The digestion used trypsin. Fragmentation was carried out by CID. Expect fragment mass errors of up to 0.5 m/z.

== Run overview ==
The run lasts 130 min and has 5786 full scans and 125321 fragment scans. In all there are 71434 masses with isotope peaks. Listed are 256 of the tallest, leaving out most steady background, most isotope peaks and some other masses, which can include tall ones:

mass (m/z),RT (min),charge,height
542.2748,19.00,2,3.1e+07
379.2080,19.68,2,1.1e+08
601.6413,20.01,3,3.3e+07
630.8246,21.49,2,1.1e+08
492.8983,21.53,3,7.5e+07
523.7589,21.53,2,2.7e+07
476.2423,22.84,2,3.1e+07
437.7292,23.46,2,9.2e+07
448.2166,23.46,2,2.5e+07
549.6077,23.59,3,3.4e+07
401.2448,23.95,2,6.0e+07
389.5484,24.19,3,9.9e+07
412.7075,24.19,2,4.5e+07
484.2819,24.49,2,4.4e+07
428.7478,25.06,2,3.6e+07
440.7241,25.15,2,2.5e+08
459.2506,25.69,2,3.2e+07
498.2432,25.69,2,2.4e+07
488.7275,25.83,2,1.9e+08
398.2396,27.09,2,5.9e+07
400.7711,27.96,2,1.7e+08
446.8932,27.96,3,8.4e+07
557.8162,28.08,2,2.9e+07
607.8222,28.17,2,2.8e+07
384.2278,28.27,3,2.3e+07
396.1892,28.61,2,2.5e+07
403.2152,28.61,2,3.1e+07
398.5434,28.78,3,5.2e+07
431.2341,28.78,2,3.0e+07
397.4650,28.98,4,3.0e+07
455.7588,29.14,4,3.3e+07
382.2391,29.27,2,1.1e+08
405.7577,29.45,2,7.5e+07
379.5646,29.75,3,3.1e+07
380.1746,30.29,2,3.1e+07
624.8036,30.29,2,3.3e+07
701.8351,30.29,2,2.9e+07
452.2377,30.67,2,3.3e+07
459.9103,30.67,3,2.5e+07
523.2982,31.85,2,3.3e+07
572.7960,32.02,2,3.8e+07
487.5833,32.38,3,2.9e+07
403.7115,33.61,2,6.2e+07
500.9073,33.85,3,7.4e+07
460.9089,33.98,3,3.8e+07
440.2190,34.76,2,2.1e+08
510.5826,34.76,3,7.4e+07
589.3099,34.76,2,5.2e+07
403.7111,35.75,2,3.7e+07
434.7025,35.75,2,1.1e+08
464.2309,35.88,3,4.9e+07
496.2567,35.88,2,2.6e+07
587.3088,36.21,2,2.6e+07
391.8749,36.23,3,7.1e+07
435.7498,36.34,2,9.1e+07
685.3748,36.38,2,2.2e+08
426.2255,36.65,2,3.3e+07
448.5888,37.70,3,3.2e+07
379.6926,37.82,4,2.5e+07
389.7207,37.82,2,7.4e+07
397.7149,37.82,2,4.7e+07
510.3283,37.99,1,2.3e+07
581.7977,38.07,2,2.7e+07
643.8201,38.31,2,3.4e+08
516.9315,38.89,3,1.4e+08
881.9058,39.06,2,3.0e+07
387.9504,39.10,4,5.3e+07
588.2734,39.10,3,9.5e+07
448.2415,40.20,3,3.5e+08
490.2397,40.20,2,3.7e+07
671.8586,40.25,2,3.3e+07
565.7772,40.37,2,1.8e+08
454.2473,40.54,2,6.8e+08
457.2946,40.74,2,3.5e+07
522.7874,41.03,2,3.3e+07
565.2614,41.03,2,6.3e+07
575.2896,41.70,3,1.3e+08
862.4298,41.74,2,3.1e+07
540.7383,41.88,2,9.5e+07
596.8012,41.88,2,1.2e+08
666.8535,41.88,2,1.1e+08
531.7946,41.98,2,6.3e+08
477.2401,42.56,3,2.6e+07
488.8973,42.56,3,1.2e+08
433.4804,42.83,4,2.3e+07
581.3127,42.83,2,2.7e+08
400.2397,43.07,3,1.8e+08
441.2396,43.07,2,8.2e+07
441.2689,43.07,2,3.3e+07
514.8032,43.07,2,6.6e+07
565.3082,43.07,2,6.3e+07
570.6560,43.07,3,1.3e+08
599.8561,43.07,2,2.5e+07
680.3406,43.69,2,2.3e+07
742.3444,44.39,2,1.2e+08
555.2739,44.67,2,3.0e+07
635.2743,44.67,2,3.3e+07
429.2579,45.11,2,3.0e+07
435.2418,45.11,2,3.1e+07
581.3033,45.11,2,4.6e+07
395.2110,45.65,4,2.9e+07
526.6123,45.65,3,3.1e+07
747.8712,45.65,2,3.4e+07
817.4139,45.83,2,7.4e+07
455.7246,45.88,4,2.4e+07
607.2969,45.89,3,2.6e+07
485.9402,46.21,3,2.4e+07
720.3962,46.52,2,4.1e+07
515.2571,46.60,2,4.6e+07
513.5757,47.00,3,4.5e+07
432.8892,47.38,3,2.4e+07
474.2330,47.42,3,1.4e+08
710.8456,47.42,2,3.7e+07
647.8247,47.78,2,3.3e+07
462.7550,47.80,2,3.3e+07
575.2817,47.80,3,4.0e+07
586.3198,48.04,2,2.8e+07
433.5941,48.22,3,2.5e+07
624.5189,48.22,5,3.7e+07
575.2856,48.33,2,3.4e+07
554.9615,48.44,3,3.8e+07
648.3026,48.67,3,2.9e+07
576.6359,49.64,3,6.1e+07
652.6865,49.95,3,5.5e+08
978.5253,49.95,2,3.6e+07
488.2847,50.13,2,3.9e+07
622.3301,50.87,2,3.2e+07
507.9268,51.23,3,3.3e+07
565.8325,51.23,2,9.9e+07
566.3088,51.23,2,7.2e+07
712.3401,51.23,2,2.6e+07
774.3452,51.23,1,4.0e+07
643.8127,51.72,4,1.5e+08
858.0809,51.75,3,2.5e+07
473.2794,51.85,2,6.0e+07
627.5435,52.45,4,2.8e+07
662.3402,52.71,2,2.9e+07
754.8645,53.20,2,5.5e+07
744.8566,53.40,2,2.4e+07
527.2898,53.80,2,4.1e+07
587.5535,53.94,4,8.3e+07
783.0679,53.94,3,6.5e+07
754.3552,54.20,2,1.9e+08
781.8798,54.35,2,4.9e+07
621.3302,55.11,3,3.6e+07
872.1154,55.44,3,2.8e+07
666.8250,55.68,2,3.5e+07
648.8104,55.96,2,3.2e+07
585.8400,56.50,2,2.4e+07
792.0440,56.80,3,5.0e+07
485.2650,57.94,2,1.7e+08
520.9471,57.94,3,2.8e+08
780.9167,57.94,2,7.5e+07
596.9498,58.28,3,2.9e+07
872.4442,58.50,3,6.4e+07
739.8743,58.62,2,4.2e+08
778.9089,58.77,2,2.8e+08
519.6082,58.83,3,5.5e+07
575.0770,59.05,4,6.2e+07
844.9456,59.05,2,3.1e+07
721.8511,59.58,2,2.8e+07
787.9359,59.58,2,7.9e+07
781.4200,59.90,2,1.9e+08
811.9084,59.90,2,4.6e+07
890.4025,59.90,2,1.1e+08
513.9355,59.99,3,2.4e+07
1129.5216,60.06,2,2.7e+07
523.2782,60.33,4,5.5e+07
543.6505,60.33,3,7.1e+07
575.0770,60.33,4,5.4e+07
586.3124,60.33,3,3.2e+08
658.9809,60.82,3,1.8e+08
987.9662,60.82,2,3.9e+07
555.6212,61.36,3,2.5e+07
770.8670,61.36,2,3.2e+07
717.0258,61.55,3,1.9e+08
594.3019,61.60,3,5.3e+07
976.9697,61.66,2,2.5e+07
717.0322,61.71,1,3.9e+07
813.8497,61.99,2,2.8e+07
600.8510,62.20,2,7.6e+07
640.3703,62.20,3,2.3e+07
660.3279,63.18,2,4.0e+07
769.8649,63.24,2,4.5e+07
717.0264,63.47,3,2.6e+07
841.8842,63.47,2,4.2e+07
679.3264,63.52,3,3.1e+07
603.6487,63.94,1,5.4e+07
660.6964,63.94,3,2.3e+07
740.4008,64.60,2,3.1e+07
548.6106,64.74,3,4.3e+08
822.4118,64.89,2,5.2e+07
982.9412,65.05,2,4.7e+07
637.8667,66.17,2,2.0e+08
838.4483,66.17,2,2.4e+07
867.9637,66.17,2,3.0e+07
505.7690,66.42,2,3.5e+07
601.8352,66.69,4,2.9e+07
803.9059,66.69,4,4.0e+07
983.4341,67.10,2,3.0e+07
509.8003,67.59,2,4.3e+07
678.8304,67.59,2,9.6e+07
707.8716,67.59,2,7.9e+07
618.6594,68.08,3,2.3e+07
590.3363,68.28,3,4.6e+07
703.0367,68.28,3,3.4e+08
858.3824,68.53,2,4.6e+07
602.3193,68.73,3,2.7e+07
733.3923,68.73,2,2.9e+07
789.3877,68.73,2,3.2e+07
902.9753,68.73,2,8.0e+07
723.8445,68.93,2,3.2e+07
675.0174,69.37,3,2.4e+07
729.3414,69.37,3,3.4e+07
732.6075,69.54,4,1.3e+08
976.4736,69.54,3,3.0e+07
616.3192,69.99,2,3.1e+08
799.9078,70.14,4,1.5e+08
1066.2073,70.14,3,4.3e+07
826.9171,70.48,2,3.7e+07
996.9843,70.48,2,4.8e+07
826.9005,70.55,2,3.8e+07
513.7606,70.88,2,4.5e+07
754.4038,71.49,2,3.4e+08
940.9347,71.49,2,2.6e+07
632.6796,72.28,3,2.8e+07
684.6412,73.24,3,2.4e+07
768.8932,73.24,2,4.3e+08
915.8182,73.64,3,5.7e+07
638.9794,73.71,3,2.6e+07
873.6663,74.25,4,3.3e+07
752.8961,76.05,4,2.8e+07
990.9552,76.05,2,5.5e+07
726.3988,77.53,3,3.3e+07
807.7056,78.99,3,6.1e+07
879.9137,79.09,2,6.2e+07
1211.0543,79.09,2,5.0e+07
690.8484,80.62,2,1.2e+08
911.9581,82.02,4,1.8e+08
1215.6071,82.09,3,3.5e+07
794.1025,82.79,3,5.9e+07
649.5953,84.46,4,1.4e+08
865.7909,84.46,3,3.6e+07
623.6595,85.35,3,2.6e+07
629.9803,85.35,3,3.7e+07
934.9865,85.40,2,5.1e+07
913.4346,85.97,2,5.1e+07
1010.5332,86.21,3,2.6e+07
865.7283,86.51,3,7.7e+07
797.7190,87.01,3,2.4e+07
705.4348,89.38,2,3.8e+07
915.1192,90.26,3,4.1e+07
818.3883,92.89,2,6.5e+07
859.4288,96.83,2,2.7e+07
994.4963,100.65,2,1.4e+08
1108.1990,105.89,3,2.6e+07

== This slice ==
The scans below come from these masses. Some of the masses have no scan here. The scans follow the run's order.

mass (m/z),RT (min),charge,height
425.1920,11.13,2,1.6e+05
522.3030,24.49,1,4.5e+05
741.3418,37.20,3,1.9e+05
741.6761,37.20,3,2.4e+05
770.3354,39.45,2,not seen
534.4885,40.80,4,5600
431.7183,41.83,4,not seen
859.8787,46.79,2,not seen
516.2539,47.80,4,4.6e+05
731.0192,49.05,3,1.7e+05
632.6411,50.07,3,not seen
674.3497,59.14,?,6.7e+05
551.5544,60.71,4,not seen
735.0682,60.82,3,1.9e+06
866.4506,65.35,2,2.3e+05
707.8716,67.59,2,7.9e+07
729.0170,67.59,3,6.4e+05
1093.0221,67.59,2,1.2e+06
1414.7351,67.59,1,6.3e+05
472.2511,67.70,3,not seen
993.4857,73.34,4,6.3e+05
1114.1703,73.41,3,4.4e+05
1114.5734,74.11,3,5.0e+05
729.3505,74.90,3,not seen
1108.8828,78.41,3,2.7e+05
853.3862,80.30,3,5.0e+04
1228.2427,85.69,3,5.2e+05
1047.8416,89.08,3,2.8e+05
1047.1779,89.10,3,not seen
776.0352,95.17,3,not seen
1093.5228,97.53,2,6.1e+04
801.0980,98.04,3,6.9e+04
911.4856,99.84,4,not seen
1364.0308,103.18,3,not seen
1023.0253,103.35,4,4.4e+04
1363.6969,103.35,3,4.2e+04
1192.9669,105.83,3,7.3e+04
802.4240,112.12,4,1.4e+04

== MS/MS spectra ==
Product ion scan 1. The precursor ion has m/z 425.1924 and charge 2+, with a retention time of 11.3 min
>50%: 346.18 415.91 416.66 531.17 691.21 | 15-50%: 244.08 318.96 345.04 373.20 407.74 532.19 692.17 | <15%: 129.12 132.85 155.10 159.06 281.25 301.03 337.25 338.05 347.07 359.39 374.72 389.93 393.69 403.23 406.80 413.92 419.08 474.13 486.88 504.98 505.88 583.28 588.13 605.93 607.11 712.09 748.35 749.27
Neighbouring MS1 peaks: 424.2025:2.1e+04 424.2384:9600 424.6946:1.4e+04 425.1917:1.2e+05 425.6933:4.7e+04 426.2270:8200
Proposed peptide: TGC[Carbamidomethyl]GETPK (99%)
Peaks accounted for: 129.12 [y1-H2O], 159.06 [b2], 244.08 [y2], 301.03 [b3-H2O], 318.96 [b3], 337.25 [y6-H2O++], 345.04 [y3], 346.18 [y6++], 374.72 [y7++], 415.91 [precursor-H2O++], 474.13 [y4], 504.98 [b5], 531.17 [y5], 532.19 [y5 13C], 588.13 [b6-H2O], 691.21 [y6], 692.17 [y6 13C], 748.35 [y7], 749.27 [y7 13C]

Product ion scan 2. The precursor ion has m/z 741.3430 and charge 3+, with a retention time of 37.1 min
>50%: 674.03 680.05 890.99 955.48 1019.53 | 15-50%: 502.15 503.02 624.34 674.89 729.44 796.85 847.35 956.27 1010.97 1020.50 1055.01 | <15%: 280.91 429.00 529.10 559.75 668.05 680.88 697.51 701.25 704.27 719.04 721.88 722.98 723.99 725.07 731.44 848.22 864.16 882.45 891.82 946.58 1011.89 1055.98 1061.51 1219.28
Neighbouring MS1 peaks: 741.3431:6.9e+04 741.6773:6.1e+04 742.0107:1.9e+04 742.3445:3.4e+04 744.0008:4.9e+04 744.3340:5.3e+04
Proposed peptide: LAQESTMDTENDKQQLNEK (99%)
Peaks accounted for: 529.10 [b5], 674.03 [y11++], 680.05 [y17+++], 731.44 [y12++], 847.35 [y14++], 890.99 [y15++], 946.58 [y16-H2O++], 955.48 [y16++], 1019.53 [y17++], 1055.01 [y18++]

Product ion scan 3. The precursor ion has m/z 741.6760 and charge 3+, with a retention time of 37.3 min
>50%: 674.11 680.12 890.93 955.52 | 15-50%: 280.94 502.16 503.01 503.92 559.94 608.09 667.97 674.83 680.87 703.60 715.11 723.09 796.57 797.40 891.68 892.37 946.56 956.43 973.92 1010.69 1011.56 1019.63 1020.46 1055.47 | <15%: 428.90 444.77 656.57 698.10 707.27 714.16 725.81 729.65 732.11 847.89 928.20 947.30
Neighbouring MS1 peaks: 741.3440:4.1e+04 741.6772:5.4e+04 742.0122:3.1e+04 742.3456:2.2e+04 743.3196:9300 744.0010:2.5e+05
Proposed peptide: LAQESTMDTENDKQQ[Deamidated]LNEK (30%); alternatively LAQESTMDTENDKQ[Deamidated]QLNEK (25%); alternatively LAQESTMDTENDKQQLN[Deamidated]EK (25%); alternatively LAQESTMDTEN[Deamidated]DKQQLNEK (5%)
Fragments explained for the first candidate: 444.77 [y7++], 502.16 [y8++], 674.11 [y11++], 732.11 [y12++], 796.57 [b14++], 797.40 [y13++], 847.89 [y14++], 891.68 [y15++], 1055.47 [y18++]

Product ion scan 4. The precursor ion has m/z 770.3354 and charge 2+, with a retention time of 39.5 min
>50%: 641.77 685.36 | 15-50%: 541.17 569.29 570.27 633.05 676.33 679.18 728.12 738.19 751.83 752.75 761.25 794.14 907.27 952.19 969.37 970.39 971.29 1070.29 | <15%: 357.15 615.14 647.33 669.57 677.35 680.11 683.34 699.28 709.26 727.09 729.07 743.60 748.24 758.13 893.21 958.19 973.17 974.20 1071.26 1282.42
Proposed peptide: LGSPDYIDC[Carbamidomethyl]DQEK (99%)
Peaks accounted for: 615.14 [b6-H2O], 641.77 [y10++], 676.33 [y11-H2O++], 679.18 [y5], 680.11 [y5 13C], 685.36 [y11++], 761.25 [precursor-H2O++], 794.14 [y6], 907.27 [y7], 1070.29 [y8], 1071.26 [y8 13C], 1282.42 [y10]

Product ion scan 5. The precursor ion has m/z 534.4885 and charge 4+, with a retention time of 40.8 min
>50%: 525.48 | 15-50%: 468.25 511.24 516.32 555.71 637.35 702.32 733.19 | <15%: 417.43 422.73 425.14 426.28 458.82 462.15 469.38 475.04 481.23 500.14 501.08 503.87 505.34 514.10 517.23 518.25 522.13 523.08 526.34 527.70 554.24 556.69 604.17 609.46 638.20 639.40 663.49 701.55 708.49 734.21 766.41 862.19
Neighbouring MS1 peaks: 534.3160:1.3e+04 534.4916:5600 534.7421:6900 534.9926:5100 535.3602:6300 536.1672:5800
Proposed peptide: HDCDLLREQYEEEQEAK (80%)
Peaks accounted for: 468.25 [b11+++], 475.04 [y4], 511.24 [b12+++], 555.71 [b9++ or y13+++], 604.17 [y5], 637.35 [b10++], 701.55 [b11++], 733.19 [y6], 734.21 [y6 13C], 766.41 [b12++], 862.19 [y7]

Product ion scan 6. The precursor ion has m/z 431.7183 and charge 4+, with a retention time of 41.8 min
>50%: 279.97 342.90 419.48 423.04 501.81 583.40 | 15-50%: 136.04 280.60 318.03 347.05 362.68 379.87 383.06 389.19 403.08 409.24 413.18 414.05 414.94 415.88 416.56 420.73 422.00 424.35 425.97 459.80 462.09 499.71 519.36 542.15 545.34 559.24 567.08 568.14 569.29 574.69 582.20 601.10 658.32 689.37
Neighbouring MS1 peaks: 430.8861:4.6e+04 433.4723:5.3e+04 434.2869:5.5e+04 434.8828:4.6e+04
Proposed peptide: LNYKPQEEYPDLSK (99%)
Peaks accounted for: 136.04 [Y immonium], 347.05 [y3], 425.97 [y7++], 462.09 [y4], 499.71 [y12+++], 501.81 [b8++], 519.36 [b4], 542.15 [y5-NH3], 559.24 [y5], 583.40 [b9++], 658.32 [y11-H2O++], 689.37 [b11++]

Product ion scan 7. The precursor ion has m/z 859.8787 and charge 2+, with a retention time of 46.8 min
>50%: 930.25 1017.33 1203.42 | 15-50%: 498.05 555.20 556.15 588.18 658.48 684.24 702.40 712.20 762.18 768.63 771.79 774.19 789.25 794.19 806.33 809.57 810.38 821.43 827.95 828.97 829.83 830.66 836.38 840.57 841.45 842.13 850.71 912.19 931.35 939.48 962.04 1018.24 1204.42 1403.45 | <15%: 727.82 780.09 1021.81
Proposed peptide: EWSLGESPAGGEEQDK (90%)
Peaks accounted for: 498.05 [b4-H2O], 555.20 [b5-H2O], 556.15 [b5-NH3], 684.24 [b6-H2O], 702.40 [y14++ or b6], 762.18 [y7], 789.25 [b7], 850.71 [precursor-H2O++], 930.25 [y9], 931.35 [y9 13C], 1017.33 [y10], 1018.24 [y10 13C], 1203.42 [y12], 1204.42 [y12 13C], 1403.45 [y14]

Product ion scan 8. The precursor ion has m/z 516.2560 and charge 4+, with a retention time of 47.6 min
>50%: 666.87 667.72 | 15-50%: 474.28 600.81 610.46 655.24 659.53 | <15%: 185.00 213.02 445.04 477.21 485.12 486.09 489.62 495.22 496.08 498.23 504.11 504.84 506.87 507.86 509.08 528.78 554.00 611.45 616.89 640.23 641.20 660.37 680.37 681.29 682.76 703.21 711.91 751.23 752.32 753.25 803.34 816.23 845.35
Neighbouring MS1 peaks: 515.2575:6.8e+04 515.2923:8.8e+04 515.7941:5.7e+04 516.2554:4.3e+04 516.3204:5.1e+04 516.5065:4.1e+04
Proposed peptide: VYGHNVISHNGMIYCLGGK (90%)
Peaks accounted for: 477.21 [y5], 600.81 [y17+++], 655.24 [b12++ or y18+++], 711.91 [b13++], 803.34 [y15++]

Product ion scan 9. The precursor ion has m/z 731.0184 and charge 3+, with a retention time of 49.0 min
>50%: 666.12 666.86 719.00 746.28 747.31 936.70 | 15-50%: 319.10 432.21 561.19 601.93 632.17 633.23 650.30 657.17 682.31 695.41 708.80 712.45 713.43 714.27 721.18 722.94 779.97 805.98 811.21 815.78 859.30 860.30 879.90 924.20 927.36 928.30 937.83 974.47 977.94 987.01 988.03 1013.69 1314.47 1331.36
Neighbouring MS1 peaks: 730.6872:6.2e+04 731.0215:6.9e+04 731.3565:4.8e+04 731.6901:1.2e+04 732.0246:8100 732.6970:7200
Proposed peptide: ELTERAEDEEEINAELTAK as its M+1 isotope (90%)
Peaks accounted for: 319.10 [y3], 432.21 [y4], 561.19 [y5], 601.93 [b10++], 632.17 [y6], 657.17 [b11-H2O++], 666.12 [b11++], 682.31 [b6-H2O], 722.94 [b12++], 746.28 [y7], 747.31 [y7 13C], 779.97 [b13++], 811.21 [b7-H2O], 815.78 [b14++], 859.30 [y8 or y15++], 879.90 [b15++], 924.20 [y16++], 927.36 [b16-H2O++ or b8-NH3], 936.70 [b16++], 974.47 [y17++], 977.94 [b17-H2O++], 987.01 [b17++], 1331.36 [b11]

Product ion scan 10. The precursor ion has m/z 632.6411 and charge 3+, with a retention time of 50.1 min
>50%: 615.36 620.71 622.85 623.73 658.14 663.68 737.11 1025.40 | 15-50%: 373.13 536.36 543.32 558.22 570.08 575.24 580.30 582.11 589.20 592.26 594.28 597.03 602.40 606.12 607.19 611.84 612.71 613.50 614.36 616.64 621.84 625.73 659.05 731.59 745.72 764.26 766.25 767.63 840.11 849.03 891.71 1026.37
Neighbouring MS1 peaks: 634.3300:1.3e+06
Proposed peptide: unidentified

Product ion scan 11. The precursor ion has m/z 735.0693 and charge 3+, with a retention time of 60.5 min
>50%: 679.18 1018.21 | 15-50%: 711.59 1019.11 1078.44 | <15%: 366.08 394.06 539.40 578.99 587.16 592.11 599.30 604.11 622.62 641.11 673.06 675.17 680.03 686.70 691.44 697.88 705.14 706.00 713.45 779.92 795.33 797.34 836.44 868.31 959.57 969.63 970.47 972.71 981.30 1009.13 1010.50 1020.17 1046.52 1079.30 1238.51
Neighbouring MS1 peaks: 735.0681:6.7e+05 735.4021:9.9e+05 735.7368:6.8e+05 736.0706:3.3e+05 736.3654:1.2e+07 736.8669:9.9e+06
Proposed peptide: APPPVAYNPIHSPSYPLAAIK (90%)
Peaks accounted for: 673.06 [y19-H2O+++], 679.18 [y19+++], 711.59 [y20+++], 959.57 [y9], 969.63 [y18++], 972.71 [b19++], 1009.13 [y19-H2O++], 1018.21 [y19++], 1046.52 [y10]

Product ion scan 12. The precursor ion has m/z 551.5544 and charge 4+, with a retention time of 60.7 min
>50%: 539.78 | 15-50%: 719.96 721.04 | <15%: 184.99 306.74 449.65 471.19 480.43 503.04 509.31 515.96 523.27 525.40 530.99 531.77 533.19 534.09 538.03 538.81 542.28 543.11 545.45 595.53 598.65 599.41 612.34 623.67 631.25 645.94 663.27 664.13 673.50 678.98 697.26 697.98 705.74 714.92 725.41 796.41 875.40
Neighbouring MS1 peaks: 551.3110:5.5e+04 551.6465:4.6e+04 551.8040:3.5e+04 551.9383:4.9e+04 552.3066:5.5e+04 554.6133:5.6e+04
Proposed peptide: APPPVAYNPIHSPSYPLAAIK (90%)
Peaks accounted for: 306.74 [y6++], 480.43 [y9++], 533.19 [b6], 612.34 [y6], 697.26 [y13++], 714.92 [b14++], 796.41 [b15++]

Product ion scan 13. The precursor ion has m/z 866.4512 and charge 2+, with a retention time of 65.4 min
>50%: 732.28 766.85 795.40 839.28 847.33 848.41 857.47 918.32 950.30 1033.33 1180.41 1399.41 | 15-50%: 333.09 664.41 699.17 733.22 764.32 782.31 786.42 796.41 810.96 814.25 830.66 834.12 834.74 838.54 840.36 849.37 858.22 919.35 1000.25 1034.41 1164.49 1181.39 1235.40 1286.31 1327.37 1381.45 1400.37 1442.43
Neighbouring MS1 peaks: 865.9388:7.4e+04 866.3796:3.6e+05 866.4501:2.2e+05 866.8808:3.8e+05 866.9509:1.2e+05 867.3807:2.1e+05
Proposed peptide: QAPSIATIGSTCDLNLK (70%)
Peaks accounted for: 764.32 [b8-H2O], 766.85 [y15++], 782.31 [b8], 839.28 [b9], 840.36 [b9 13C], 857.47 [precursor-H2O++], 858.22 [precursor-NH3++], 950.30 [y9], 1164.49 [y11], 1235.40 [y12]

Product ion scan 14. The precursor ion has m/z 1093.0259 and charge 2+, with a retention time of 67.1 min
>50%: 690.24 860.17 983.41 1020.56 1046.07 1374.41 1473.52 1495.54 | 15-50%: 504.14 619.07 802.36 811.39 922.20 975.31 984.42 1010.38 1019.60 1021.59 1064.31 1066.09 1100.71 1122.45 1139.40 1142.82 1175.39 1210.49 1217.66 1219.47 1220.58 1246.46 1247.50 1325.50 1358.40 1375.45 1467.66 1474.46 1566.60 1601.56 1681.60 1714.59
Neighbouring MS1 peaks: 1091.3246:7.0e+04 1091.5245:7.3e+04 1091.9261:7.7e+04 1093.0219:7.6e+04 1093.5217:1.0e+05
Proposed peptide: NDLQLQVQAEADGLADAEER (99%)
Peaks accounted for: 504.14 [y4], 619.07 [y5], 690.24 [y6], 811.39 [b7], 860.17 [y8], 922.20 [b8-NH3 or y17++], 975.31 [y9], 1010.38 [b9], 1046.07 [y10], 1122.45 [b10-NH3], 1139.40 [b10], 1175.39 [y11], 1210.49 [b11], 1246.46 [y12], 1247.50 [y12 13C], 1325.50 [b12], 1374.41 [y13], 1375.45 [y13 13C], 1467.66 [a14], 1473.52 [y14], 1474.46 [y14 13C], 1495.54 [b14], 1566.60 [b15], 1601.56 [y15], 1681.60 [b16], 1714.59 [y16]

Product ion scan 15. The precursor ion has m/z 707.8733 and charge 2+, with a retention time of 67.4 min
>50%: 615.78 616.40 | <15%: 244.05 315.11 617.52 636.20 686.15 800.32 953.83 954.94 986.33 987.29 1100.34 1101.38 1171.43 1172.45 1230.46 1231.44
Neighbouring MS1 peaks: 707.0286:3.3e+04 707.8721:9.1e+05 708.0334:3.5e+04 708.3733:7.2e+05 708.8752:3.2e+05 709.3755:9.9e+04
Proposed peptide: ALPFWNEEIAPK (99%)
Peaks accounted for: 244.05 [y2], 315.11 [y3], 615.78 [y10++], 800.32 [y7], 986.33 [y8], 987.29 [b8], 1100.34 [b9], 1101.38 [b9 13C], 1171.43 [b10], 1172.45 [b10 13C], 1230.46 [y10], 1231.44 [y10 13C]

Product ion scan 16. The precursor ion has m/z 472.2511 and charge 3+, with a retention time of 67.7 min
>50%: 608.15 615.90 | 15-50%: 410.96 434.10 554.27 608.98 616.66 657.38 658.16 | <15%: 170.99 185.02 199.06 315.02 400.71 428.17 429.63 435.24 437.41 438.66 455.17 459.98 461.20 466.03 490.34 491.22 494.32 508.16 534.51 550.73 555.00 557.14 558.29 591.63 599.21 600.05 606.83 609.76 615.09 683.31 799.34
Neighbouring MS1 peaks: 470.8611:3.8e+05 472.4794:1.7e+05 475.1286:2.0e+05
Proposed peptide: ALPFWNEEIAPK (99%)
Peaks accounted for: 185.02 [b2], 315.02 [y3], 400.71 [y7++], 428.17 [y4], 429.63 [b7++], 494.32 [b8++], 550.73 [b9++], 557.14 [y5], 606.83 [y10-H2O++], 615.09 [b5], 615.90 [y10++]

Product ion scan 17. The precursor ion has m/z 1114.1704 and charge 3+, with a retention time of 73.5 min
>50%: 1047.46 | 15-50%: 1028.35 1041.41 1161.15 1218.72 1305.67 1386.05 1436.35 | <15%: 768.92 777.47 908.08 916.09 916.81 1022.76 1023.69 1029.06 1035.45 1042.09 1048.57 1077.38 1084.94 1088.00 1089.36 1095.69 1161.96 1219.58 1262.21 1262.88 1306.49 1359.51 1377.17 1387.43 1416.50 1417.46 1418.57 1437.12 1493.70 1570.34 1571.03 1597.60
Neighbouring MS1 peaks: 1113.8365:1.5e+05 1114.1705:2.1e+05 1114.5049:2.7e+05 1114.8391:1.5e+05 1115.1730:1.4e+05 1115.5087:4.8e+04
Proposed peptide: SLGPNTC[Carbamidomethyl]SSN[Deamidated]GSSLYFIHGPNLYC[Carbamidomethyl]YSSIDK as its M+1 isotope (80%); alternatively SLGPN[Deamidated]TC[Carbamidomethyl]SSN[Deamidated]GSSLYFIHGPNLYC[Carbamidomethyl]YSSIDK (5%)
Fragments explained for the first candidate: 777.47 [y13++], 1028.35 [y27+++], 1035.45 [y8], 1047.46 [y28+++], 1084.94 [y29+++], 1161.15 [y20++], 1218.72 [y21++], 1262.21 [y22++], 1305.67 [y23++ or b24-H2O++], 1359.51 [y11], 1386.05 [y24++], 1416.50 [y12], 1417.46 [y12 13C], 1436.35 [y25++], 1570.34 [y28++]

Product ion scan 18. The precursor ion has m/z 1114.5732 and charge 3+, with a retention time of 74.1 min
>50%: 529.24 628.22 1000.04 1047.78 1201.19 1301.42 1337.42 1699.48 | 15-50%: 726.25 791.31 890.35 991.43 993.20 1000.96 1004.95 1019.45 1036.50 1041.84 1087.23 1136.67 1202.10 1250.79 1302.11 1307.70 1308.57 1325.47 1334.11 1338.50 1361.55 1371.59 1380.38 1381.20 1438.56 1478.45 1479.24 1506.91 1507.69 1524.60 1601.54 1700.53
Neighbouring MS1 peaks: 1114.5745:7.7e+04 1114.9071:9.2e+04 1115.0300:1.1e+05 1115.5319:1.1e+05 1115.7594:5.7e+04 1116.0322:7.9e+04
Proposed peptide: VTQGPVSATVEVTSPTGFVQSHVLEDVSQSVR as its M+1 isotope (90%)
Peaks accounted for: 993.20 [y18++], 1004.95 [y29+++], 1036.50 [y19++], 1047.78 [y30+++], 1087.23 [y20++], 1136.67 [y21++], 1201.19 [y22++], 1250.79 [y23++], 1301.42 [y24++], 1325.47 [b26-NH3++], 1334.11 [b26++], 1371.59 [y26-H2O++ or y26-NH3++], 1380.38 [y26++], 1478.45 [y28++], 1506.91 [y29++]

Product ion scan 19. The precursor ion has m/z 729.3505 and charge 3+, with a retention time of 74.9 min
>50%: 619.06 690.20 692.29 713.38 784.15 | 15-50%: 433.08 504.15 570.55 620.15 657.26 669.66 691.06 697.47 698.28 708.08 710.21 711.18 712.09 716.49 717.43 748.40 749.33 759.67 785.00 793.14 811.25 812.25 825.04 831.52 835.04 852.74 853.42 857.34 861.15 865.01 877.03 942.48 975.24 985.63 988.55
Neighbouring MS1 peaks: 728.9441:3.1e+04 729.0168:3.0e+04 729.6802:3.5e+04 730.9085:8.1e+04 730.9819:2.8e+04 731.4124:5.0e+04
Proposed peptide: NDLQLQVQAEADGLADAEER as its M+1 isotope (90%)
Peaks accounted for: 433.08 [y3], 504.15 [y4], 570.55 [b10++], 619.06 [y5], 620.15 [y5 13C], 690.20 [y6], 691.06 [y6 13C], 692.29 [b13++], 748.40 [b14++], 784.15 [b15++], 811.25 [b7], 877.03 [b17++], 975.24 [y9]

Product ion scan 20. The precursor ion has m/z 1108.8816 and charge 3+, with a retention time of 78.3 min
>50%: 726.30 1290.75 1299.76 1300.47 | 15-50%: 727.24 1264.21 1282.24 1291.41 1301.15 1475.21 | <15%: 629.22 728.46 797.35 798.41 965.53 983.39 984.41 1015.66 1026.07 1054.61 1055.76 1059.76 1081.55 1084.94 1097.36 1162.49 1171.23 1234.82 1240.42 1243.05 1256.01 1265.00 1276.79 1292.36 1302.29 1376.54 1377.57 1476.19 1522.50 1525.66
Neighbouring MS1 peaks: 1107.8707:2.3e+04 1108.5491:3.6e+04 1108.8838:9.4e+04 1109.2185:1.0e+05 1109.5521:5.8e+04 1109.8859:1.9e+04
Proposed peptide: MIMTNPIATGKDPTFDTITYEWAPPGVTQK as its M+1 isotope (80%); alternatively MIMTN[Deamidated]PIATGKDPTFDTITYEWAPPGVTQK (5%)
Fragments explained for the first candidate: 629.22 [y6], 726.30 [y7], 727.24 [y7 13C], 797.35 [y8], 798.41 [y8 13C], 983.39 [y9], 984.41 [y9 13C], 1026.07 [y18++], 1097.36 [b20-H2O++], 1171.23 [b21++], 1264.21 [b22++], 1290.75 [b23-H2O++], 1299.76 [b23++], 1376.54 [y12], 1377.57 [y12 13C], 1475.21 [y27++ or b27++]

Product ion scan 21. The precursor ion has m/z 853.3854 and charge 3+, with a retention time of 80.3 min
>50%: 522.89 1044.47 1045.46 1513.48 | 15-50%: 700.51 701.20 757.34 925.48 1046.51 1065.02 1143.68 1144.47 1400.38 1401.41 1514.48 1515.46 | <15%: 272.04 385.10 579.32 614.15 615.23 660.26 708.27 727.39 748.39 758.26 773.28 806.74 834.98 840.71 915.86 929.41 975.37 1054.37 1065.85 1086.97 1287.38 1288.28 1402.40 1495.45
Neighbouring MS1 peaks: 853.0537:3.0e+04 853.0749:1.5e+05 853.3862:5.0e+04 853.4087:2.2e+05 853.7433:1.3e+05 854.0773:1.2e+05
Proposed peptide: EEAQEIDC[Carbamidomethyl]NDEAVFQAVDFSLK as its M+1 isotope (30%)
Peaks accounted for: 700.51 [b6], 708.27 [y6], 925.48 [b16++], 929.41 [y16++], 975.37 [b8], 1054.37 [y9]

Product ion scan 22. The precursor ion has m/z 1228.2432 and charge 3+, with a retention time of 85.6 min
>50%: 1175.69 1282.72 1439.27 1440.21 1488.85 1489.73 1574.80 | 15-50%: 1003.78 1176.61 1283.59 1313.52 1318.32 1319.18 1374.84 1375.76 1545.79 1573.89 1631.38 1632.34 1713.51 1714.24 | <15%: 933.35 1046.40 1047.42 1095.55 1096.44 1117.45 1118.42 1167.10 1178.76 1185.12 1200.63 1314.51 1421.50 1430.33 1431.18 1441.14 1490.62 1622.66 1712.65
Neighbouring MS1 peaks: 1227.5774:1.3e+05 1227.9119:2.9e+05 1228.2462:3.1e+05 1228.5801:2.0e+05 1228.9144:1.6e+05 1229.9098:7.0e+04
Proposed peptide: AGQYDGLVELATIC[Carbamidomethyl]ALC[Carbamidomethyl]N[Deamidated]DSSLDFN[Deamidated]ETKGVYEK (45%); alternatively AGQYDGLVELATIC[Carbamidomethyl]ALC[Carbamidomethyl]NDSSLDFN[Deamidated]ETKGVYEK as its M+1 isotope (10%); alternatively AGQYDGLVELATIC[Carbamidomethyl]ALC[Carbamidomethyl]N[Deamidated]DSSLDFNETKGVYEK as its M+1 isotope (5%)
Fragments explained for the first candidate: 933.35 [b9], 1046.40 [b10], 1047.42 [b10 13C], 1096.44 [y19++], 1117.45 [b11], 1118.42 [b11 13C], 1200.63 [b12-H2O], 1313.52 [y11-NH3 or b13-H2O], 1430.33 [b26++], 1440.21 [y25++], 1489.73 [y26++], 1545.79 [b15-NH3], 1574.80 [y28++], 1622.66 [b30++], 1632.34 [y29++], 1714.24 [y30++]

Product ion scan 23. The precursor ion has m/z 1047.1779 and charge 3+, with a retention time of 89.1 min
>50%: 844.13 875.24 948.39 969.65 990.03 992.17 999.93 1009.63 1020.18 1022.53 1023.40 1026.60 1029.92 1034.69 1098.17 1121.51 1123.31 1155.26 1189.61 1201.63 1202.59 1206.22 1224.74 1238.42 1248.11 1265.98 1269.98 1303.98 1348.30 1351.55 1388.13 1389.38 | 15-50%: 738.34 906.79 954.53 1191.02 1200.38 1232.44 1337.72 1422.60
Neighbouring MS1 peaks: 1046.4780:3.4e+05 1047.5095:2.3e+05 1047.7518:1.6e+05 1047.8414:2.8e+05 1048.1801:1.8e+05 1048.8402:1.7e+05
Proposed peptide: YWVNTLSSSSLLTNADYTTGQVFDLSEK (90%)
Peaks accounted for: 738.34 [y6], 1022.53 [y9], 1023.40 [y9 13C], 1123.31 [y10], 1201.63 [b22++], 1224.74 [y11], 1238.42 [b11 or y23++], 1351.55 [b12], 1389.38 [b25++]

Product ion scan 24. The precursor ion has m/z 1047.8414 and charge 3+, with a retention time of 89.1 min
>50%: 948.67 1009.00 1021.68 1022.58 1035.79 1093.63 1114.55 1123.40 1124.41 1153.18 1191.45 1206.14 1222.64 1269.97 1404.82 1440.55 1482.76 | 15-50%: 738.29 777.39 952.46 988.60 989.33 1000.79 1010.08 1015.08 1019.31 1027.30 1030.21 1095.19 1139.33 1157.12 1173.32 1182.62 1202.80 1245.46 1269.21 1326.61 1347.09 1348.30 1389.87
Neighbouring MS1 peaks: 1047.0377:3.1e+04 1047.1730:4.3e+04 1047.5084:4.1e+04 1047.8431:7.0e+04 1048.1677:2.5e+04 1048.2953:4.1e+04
Proposed peptide: YWVNTLSSSSLLTN[Deamidated]ADYTTGQVFDLSEK as its M+1 isotope (30%); alternatively YWVN[Deamidated]TLSSSSLLTN[Deamidated]ADYTTGQVFDLSEK (30%); alternatively YWVN[Deamidated]TLSSSSLLTNADYTTGQVFDLSEK as its M+1 isotope (5%)
Fragments explained for the first candidate: 738.29 [y6], 777.39 [b6], 1022.58 [y9], 1123.40 [y10], 1139.33 [y21++], 1182.62 [y22++], 1347.09 [y25++], 1389.87 [b25++]

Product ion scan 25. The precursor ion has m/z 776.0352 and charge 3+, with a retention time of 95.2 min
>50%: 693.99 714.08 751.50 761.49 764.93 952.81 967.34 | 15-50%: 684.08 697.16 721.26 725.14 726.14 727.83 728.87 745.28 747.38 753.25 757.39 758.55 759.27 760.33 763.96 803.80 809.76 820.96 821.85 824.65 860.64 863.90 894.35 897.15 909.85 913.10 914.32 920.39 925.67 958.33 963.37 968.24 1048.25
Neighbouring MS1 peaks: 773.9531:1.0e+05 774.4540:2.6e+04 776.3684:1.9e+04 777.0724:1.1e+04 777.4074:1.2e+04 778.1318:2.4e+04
Proposed peptide: NTEINFQLGIEFDEVTADDR (60%)
Peaks accounted for: 684.08 [y12++], 761.49 [b13++], 920.39 [y8]

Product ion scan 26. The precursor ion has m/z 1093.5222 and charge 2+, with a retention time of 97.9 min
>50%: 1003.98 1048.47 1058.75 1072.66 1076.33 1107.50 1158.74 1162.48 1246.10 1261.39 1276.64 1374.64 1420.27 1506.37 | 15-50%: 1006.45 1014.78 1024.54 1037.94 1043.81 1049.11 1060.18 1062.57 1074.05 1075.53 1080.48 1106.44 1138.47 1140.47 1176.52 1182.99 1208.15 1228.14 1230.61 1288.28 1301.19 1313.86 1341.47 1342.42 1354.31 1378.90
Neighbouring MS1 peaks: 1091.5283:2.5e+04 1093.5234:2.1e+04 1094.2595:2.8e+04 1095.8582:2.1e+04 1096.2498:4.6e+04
Proposed peptide: NDLQLQVQAEADGLADAEER as its M+1 isotope (30%)
Peaks accounted for: 1374.64 [y13]

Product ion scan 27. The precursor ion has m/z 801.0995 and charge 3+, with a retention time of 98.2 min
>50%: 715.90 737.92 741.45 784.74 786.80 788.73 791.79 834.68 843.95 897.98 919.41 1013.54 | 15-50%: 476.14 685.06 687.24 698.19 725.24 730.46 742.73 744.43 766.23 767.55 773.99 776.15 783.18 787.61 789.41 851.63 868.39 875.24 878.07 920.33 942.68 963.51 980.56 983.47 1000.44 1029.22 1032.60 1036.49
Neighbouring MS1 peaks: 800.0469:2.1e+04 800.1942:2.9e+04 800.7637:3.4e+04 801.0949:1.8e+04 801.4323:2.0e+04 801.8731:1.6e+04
Proposed peptide: QLTEMLPSILNQLGADSLTSLR as its M+1 isotope (60%)
Peaks accounted for: 476.14 [y4], 685.06 [b12++], 741.45 [b13++], 919.41 [y9], 920.33 [y9 13C], 1013.54 [b9 or b19++], 1032.60 [y10]

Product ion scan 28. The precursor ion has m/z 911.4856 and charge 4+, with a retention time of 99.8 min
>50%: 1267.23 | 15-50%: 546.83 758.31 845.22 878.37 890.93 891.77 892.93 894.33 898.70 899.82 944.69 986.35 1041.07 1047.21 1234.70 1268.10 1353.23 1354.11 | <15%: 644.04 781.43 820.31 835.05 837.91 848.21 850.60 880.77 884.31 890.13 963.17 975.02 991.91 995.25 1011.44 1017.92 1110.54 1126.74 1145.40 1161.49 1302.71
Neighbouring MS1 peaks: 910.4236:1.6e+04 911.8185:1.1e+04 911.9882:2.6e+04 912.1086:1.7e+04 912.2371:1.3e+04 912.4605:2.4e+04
Proposed peptide: QLGSLGVLGITAPVQYGGSGLGYLEHVLVMEEISR (60%)
Peaks accounted for: 837.91 [y14++], 995.25 [y18++], 1110.54 [b12], 1267.23 [y23++], 1302.71 [y24++], 1353.23 [y25++]

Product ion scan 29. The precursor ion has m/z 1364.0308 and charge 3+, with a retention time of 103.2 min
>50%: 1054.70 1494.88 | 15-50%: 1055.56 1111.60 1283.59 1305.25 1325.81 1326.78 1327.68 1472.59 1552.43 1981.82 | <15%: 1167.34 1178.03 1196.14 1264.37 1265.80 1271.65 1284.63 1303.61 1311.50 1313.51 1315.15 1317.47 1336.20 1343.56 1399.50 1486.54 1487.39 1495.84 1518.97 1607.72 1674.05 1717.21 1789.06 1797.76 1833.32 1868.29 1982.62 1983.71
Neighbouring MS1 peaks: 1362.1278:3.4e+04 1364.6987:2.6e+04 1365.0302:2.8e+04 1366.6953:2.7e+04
Proposed peptide: LQIAAC[Carbamidomethyl]SNQDPLQGTTGLIPLLGIDVWEHAYYLQYK as its M+1 isotope (55%); alternatively LQIAAC[Carbamidomethyl]SN[Deamidated]QDPLQGTTGLIPLLGIDVWEHAYYLQYK (15%); alternatively LQIAAC[Carbamidomethyl]SNQ[Deamidated]DPLQGTTGLIPLLGIDVWEHAYYLQYK (10%)
Fragments explained for the first candidate: 1054.70 [y17++], 1196.14 [y20++], 1283.59 [y34+++ or a12], 1311.50 [b12], 1325.81 [y23++], 1336.20 [b26-H2O++], 1494.88 [y26++], 1552.43 [y27++], 1717.21 [y30++], 1868.29 [y33++], 1981.82 [b19], 1982.62 [b19 13C]

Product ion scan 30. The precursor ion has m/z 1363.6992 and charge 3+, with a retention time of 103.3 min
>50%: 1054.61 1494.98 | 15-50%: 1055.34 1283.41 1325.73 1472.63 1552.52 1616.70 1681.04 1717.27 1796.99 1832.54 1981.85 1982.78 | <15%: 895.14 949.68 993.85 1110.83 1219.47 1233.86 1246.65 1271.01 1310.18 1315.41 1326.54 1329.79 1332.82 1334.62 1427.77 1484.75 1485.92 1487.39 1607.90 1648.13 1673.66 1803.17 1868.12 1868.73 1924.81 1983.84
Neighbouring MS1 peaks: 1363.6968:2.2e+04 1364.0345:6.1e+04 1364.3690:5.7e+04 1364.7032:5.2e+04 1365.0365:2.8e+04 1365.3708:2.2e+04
Proposed peptide: LQIAAC[Carbamidomethyl]SNQDPLQGTTGLIPLLGIDVWEHAYYLQYK (90%)
Peaks accounted for: 949.68 [y15++], 1054.61 [y17++], 1246.65 [y21++], 1325.73 [y23++], 1494.98 [y26++], 1552.52 [y27++], 1616.70 [y28++], 1673.66 [y29++], 1717.27 [y30++], 1796.99 [y31++], 1832.54 [y32++], 1868.12 [y33++], 1868.73 [b18], 1924.81 [y34++], 1981.85 [b19], 1982.78 [b19 13C]

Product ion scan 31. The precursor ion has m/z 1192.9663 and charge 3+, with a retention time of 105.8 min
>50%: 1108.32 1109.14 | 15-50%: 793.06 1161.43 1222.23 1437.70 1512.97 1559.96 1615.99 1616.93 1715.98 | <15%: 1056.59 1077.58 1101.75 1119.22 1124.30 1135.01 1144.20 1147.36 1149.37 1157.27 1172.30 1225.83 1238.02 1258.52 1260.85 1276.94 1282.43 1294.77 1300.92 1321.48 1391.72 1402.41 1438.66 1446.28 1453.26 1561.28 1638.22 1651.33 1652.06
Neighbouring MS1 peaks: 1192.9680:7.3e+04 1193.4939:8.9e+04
Proposed peptide: NILLVPIAFTSDHIETLYELDIEYSQVLAQ[Deamidated]K (20%); alternatively NILLVPIAFTSDHIETLYELDIEYSQ[Deamidated]VLAQK (15%)
Fragments explained for the first candidate: 1147.36 [y19++], 1294.77 [y11], 1402.41 [b24++], 1512.97 [y26++], 1615.99 [b28++], 1651.33 [b29++], 1715.98 [b30++]

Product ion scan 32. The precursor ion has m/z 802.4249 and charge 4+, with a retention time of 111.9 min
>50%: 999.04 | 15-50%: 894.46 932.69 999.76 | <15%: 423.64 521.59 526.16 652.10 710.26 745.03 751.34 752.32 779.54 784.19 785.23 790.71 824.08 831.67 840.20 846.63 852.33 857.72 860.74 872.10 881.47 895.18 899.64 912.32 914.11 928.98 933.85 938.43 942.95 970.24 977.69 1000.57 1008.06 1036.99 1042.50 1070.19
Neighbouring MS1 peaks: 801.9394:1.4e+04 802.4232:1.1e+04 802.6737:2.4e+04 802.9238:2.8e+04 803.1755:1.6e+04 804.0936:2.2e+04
Proposed peptide: VISLIC[Carbamidomethyl]VAVWLINIGHFNDPVHGGSWFR (90%)
Peaks accounted for: 526.16 [b5], 652.10 [y5], 785.23 [b7], 894.46 [y23+++ or b25-H2O+++], 895.18 [b16++], 970.24 [y25+++], 999.04 [y26+++], 1042.50 [y9]

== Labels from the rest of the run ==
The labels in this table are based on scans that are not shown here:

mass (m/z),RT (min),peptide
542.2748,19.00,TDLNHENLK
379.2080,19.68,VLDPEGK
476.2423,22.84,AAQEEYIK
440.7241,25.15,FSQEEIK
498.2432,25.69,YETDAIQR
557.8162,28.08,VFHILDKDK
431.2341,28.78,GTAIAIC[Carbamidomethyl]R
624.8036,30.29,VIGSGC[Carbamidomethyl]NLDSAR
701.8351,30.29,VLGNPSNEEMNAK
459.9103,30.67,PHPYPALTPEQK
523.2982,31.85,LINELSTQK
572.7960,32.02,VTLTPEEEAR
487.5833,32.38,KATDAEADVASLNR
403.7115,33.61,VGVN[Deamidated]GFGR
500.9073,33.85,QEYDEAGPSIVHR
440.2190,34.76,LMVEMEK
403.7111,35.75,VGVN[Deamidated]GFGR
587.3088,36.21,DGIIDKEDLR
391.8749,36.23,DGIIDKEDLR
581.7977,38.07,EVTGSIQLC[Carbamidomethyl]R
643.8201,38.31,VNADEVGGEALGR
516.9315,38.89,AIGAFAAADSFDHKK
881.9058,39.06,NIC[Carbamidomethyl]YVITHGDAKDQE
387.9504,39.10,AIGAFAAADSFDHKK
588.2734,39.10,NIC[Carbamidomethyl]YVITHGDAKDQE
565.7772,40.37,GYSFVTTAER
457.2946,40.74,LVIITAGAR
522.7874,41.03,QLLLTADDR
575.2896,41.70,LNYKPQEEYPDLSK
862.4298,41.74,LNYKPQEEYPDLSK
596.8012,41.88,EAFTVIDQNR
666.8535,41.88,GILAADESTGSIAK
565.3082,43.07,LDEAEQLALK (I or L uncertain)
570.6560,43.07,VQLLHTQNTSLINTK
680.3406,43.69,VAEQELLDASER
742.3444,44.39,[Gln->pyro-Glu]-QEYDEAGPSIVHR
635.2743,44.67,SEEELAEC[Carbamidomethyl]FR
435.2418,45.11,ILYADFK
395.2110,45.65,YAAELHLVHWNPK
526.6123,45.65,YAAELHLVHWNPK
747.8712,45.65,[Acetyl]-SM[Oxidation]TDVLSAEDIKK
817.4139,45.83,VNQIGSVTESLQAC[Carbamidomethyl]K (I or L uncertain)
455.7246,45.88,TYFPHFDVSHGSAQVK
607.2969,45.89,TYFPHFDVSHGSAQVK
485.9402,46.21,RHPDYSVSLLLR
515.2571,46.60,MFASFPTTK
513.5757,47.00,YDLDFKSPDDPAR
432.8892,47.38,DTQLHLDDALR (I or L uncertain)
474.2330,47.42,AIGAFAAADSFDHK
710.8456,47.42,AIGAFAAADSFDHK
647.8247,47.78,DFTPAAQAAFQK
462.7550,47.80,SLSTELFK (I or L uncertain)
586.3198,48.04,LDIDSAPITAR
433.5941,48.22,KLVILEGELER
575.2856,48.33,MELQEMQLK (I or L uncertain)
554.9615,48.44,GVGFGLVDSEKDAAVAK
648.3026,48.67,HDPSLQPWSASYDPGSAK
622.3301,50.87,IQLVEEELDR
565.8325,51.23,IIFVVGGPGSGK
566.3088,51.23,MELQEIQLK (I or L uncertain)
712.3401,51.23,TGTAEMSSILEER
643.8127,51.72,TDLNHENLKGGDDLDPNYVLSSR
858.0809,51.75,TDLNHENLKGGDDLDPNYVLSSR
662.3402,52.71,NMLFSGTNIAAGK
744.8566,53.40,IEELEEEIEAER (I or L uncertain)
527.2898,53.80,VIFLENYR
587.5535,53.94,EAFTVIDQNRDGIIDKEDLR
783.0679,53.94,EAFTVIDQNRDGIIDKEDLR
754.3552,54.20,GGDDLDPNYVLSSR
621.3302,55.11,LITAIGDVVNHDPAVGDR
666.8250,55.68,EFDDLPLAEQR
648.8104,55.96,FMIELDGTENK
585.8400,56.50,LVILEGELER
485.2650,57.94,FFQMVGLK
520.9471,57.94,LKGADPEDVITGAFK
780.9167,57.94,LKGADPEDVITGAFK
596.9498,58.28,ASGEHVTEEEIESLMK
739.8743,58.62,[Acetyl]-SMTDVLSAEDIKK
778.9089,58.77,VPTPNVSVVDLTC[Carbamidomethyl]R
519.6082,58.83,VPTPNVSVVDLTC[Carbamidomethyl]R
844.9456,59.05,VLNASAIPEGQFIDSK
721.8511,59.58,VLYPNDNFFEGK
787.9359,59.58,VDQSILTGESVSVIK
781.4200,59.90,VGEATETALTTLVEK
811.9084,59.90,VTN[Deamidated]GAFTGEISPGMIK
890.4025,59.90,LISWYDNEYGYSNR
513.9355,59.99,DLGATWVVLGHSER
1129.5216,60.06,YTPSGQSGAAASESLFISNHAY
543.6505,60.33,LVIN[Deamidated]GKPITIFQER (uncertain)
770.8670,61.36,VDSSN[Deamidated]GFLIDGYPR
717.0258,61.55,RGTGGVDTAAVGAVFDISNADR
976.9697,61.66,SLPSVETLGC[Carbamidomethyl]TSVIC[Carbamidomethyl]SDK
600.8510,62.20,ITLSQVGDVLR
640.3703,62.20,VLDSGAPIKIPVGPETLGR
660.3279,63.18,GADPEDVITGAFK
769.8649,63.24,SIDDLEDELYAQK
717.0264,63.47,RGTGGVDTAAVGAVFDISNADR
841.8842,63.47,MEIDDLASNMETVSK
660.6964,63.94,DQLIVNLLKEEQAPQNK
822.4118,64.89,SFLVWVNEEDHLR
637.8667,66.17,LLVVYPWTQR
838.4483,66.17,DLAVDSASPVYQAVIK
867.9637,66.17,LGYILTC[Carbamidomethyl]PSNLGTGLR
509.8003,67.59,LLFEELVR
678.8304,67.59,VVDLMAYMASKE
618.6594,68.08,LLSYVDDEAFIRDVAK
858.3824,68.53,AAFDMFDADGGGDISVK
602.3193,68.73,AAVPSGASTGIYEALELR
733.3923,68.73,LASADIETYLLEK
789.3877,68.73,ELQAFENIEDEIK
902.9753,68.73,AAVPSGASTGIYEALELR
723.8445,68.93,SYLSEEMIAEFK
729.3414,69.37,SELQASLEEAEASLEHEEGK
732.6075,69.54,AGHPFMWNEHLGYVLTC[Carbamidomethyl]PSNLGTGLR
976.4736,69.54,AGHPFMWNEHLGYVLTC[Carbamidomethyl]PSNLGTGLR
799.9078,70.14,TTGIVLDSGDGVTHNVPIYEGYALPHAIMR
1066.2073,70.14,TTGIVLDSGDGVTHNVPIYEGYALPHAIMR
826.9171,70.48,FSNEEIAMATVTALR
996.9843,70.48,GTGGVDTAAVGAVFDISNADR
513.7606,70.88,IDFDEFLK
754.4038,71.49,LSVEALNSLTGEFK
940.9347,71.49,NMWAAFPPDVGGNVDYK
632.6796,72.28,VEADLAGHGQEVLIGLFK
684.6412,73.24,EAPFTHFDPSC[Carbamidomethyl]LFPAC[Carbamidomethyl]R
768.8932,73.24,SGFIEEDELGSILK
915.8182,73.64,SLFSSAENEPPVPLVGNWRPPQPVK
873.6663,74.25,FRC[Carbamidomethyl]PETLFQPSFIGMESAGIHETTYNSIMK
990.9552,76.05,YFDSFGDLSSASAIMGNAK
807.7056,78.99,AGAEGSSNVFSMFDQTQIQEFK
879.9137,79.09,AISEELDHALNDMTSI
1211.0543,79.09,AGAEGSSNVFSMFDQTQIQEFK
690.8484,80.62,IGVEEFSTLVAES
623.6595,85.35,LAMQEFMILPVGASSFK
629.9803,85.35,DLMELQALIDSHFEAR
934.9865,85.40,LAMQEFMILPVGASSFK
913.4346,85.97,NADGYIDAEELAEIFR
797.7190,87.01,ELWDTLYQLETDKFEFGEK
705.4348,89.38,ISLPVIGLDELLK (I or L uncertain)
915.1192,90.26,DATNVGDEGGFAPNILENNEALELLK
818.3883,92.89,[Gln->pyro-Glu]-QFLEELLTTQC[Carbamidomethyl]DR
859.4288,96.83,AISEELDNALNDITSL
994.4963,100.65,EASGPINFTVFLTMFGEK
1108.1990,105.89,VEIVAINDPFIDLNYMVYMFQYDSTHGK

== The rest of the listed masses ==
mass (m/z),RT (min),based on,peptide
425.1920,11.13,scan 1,TGC[Carbamidomethyl]GETPK
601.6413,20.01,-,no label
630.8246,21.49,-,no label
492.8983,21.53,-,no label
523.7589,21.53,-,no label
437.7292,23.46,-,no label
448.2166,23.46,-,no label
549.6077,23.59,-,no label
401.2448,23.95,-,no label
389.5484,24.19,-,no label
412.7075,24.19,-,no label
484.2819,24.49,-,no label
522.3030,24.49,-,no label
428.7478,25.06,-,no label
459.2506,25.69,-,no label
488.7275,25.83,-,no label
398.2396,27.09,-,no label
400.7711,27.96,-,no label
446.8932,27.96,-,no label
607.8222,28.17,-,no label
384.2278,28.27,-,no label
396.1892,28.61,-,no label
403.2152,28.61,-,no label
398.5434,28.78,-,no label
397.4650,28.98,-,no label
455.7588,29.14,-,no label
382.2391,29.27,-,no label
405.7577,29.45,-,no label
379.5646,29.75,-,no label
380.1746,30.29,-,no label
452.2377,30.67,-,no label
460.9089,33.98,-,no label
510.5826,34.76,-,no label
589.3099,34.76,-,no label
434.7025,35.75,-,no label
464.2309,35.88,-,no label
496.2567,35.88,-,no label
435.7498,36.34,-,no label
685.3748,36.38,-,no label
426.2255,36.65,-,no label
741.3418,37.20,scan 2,LAQESTMDTENDKQQLNEK
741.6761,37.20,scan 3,LAQESTMDTENDKQQ[Deamidated]LNEK (site uncertain)
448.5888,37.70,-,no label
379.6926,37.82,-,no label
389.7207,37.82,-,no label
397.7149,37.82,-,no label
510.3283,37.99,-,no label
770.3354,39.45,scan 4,LGSPDYIDC[Carbamidomethyl]DQEK
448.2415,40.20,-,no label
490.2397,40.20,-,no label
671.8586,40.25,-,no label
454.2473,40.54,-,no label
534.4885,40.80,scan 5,HDCDLLREQYEEEQEAK (uncertain)
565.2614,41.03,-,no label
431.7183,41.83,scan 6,LNYKPQEEYPDLSK
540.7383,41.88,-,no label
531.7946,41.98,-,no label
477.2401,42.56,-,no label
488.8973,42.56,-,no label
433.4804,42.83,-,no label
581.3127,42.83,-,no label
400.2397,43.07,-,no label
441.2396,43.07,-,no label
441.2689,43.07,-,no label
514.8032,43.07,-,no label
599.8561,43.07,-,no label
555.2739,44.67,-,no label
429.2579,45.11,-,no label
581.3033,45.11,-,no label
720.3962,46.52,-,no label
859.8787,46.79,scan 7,EWSLGESPAGGEEQDK
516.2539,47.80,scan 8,VYGHNVISHNGMIYCLGGK
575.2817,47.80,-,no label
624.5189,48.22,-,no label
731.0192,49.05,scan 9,ELTERAEDEEEINAELTAK as its M+1 isotope
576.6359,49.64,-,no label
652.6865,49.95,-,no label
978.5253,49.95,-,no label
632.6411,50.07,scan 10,no label
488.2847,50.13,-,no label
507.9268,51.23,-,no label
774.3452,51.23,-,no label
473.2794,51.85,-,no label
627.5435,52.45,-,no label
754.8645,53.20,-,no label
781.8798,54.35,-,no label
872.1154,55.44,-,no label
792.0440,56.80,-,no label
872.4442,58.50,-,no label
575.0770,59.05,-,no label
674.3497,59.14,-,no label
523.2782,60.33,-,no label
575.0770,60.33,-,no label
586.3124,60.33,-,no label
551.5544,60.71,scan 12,APPPVAYNPIHSPSYPLAAIK
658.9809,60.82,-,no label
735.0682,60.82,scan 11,APPPVAYNPIHSPSYPLAAIK
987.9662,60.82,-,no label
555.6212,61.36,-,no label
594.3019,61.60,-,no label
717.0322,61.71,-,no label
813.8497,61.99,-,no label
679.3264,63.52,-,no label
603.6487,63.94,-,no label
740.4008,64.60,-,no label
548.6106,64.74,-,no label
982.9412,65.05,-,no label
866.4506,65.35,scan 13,QAPSIATIGSTCDLNLK (uncertain)
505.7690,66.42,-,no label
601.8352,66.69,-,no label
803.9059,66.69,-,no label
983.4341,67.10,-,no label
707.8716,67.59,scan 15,ALPFWNEEIAPK
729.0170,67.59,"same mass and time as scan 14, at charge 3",NDLQLQVQAEADGLADAEER
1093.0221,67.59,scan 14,NDLQLQVQAEADGLADAEER
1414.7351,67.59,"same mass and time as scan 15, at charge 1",ALPFWNEEIAPK
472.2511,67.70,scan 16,ALPFWNEEIAPK
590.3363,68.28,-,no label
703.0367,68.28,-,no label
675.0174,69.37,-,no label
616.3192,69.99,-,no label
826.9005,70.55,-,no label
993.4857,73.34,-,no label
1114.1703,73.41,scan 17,SLGPNTC[Carbamidomethyl]SSN[Deamidated]GSSLYFIHGPNLYC[Carbamidomethyl]YSSIDK as its M+1 isotope (modification uncertain)
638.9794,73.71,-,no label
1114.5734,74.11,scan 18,VTQGPVSATVEVTSPTGFVQSHVLEDVSQSVR as its M+1 isotope
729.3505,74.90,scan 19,NDLQLQVQAEADGLADAEER as its M+1 isotope
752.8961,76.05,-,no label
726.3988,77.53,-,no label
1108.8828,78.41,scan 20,MIMTNPIATGKDPTFDTITYEWAPPGVTQK as its M+1 isotope (uncertain)
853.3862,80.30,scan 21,EEAQEIDC[Carbamidomethyl]NDEAVFQAVDFSLK as its M+1 isotope (only a guess)
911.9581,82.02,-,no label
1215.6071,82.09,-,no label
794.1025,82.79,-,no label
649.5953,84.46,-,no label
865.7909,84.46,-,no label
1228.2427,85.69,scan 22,AGQYDGLVELATIC[Carbamidomethyl]ALC[Carbamidomethyl]N[Deamidated]DSSLDFN[Deamidated]ETKGVYEK (only a guess)
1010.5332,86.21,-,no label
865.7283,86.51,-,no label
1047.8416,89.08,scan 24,YWVNTLSSSSLLTN[Deamidated]ADYTTGQVFDLSEK as its M+1 isotope (only a guess)
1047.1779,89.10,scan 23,YWVNTLSSSSLLTNADYTTGQVFDLSEK
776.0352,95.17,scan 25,NTEINFQLGIEFDEVTADDR (uncertain)
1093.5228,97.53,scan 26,NDLQLQVQAEADGLADAEER as its M+1 isotope (only a guess)
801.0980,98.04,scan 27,QLTEMLPSILNQLGADSLTSLR as its M+1 isotope (uncertain)
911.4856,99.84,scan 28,QLGSLGVLGITAPVQYGGSGLGYLEHVLVMEEISR (uncertain)
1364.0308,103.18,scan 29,LQIAAC[Carbamidomethyl]SNQDPLQGTTGLIPLLGIDVWEHAYYLQYK as its M+1 isotope (modification uncertain)
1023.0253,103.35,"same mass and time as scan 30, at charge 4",LQIAAC[Carbamidomethyl]SNQDPLQGTTGLIPLLGIDVWEHAYYLQYK
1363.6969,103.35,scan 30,LQIAAC[Carbamidomethyl]SNQDPLQGTTGLIPLLGIDVWEHAYYLQYK
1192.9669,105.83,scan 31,NILLVPIAFTSDHIETLYELDIEYSQVLAQ[Deamidated]K (only a guess)
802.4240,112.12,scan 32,VISLIC[Carbamidomethyl]VAVWLINIGHFNDPVHGGSWFR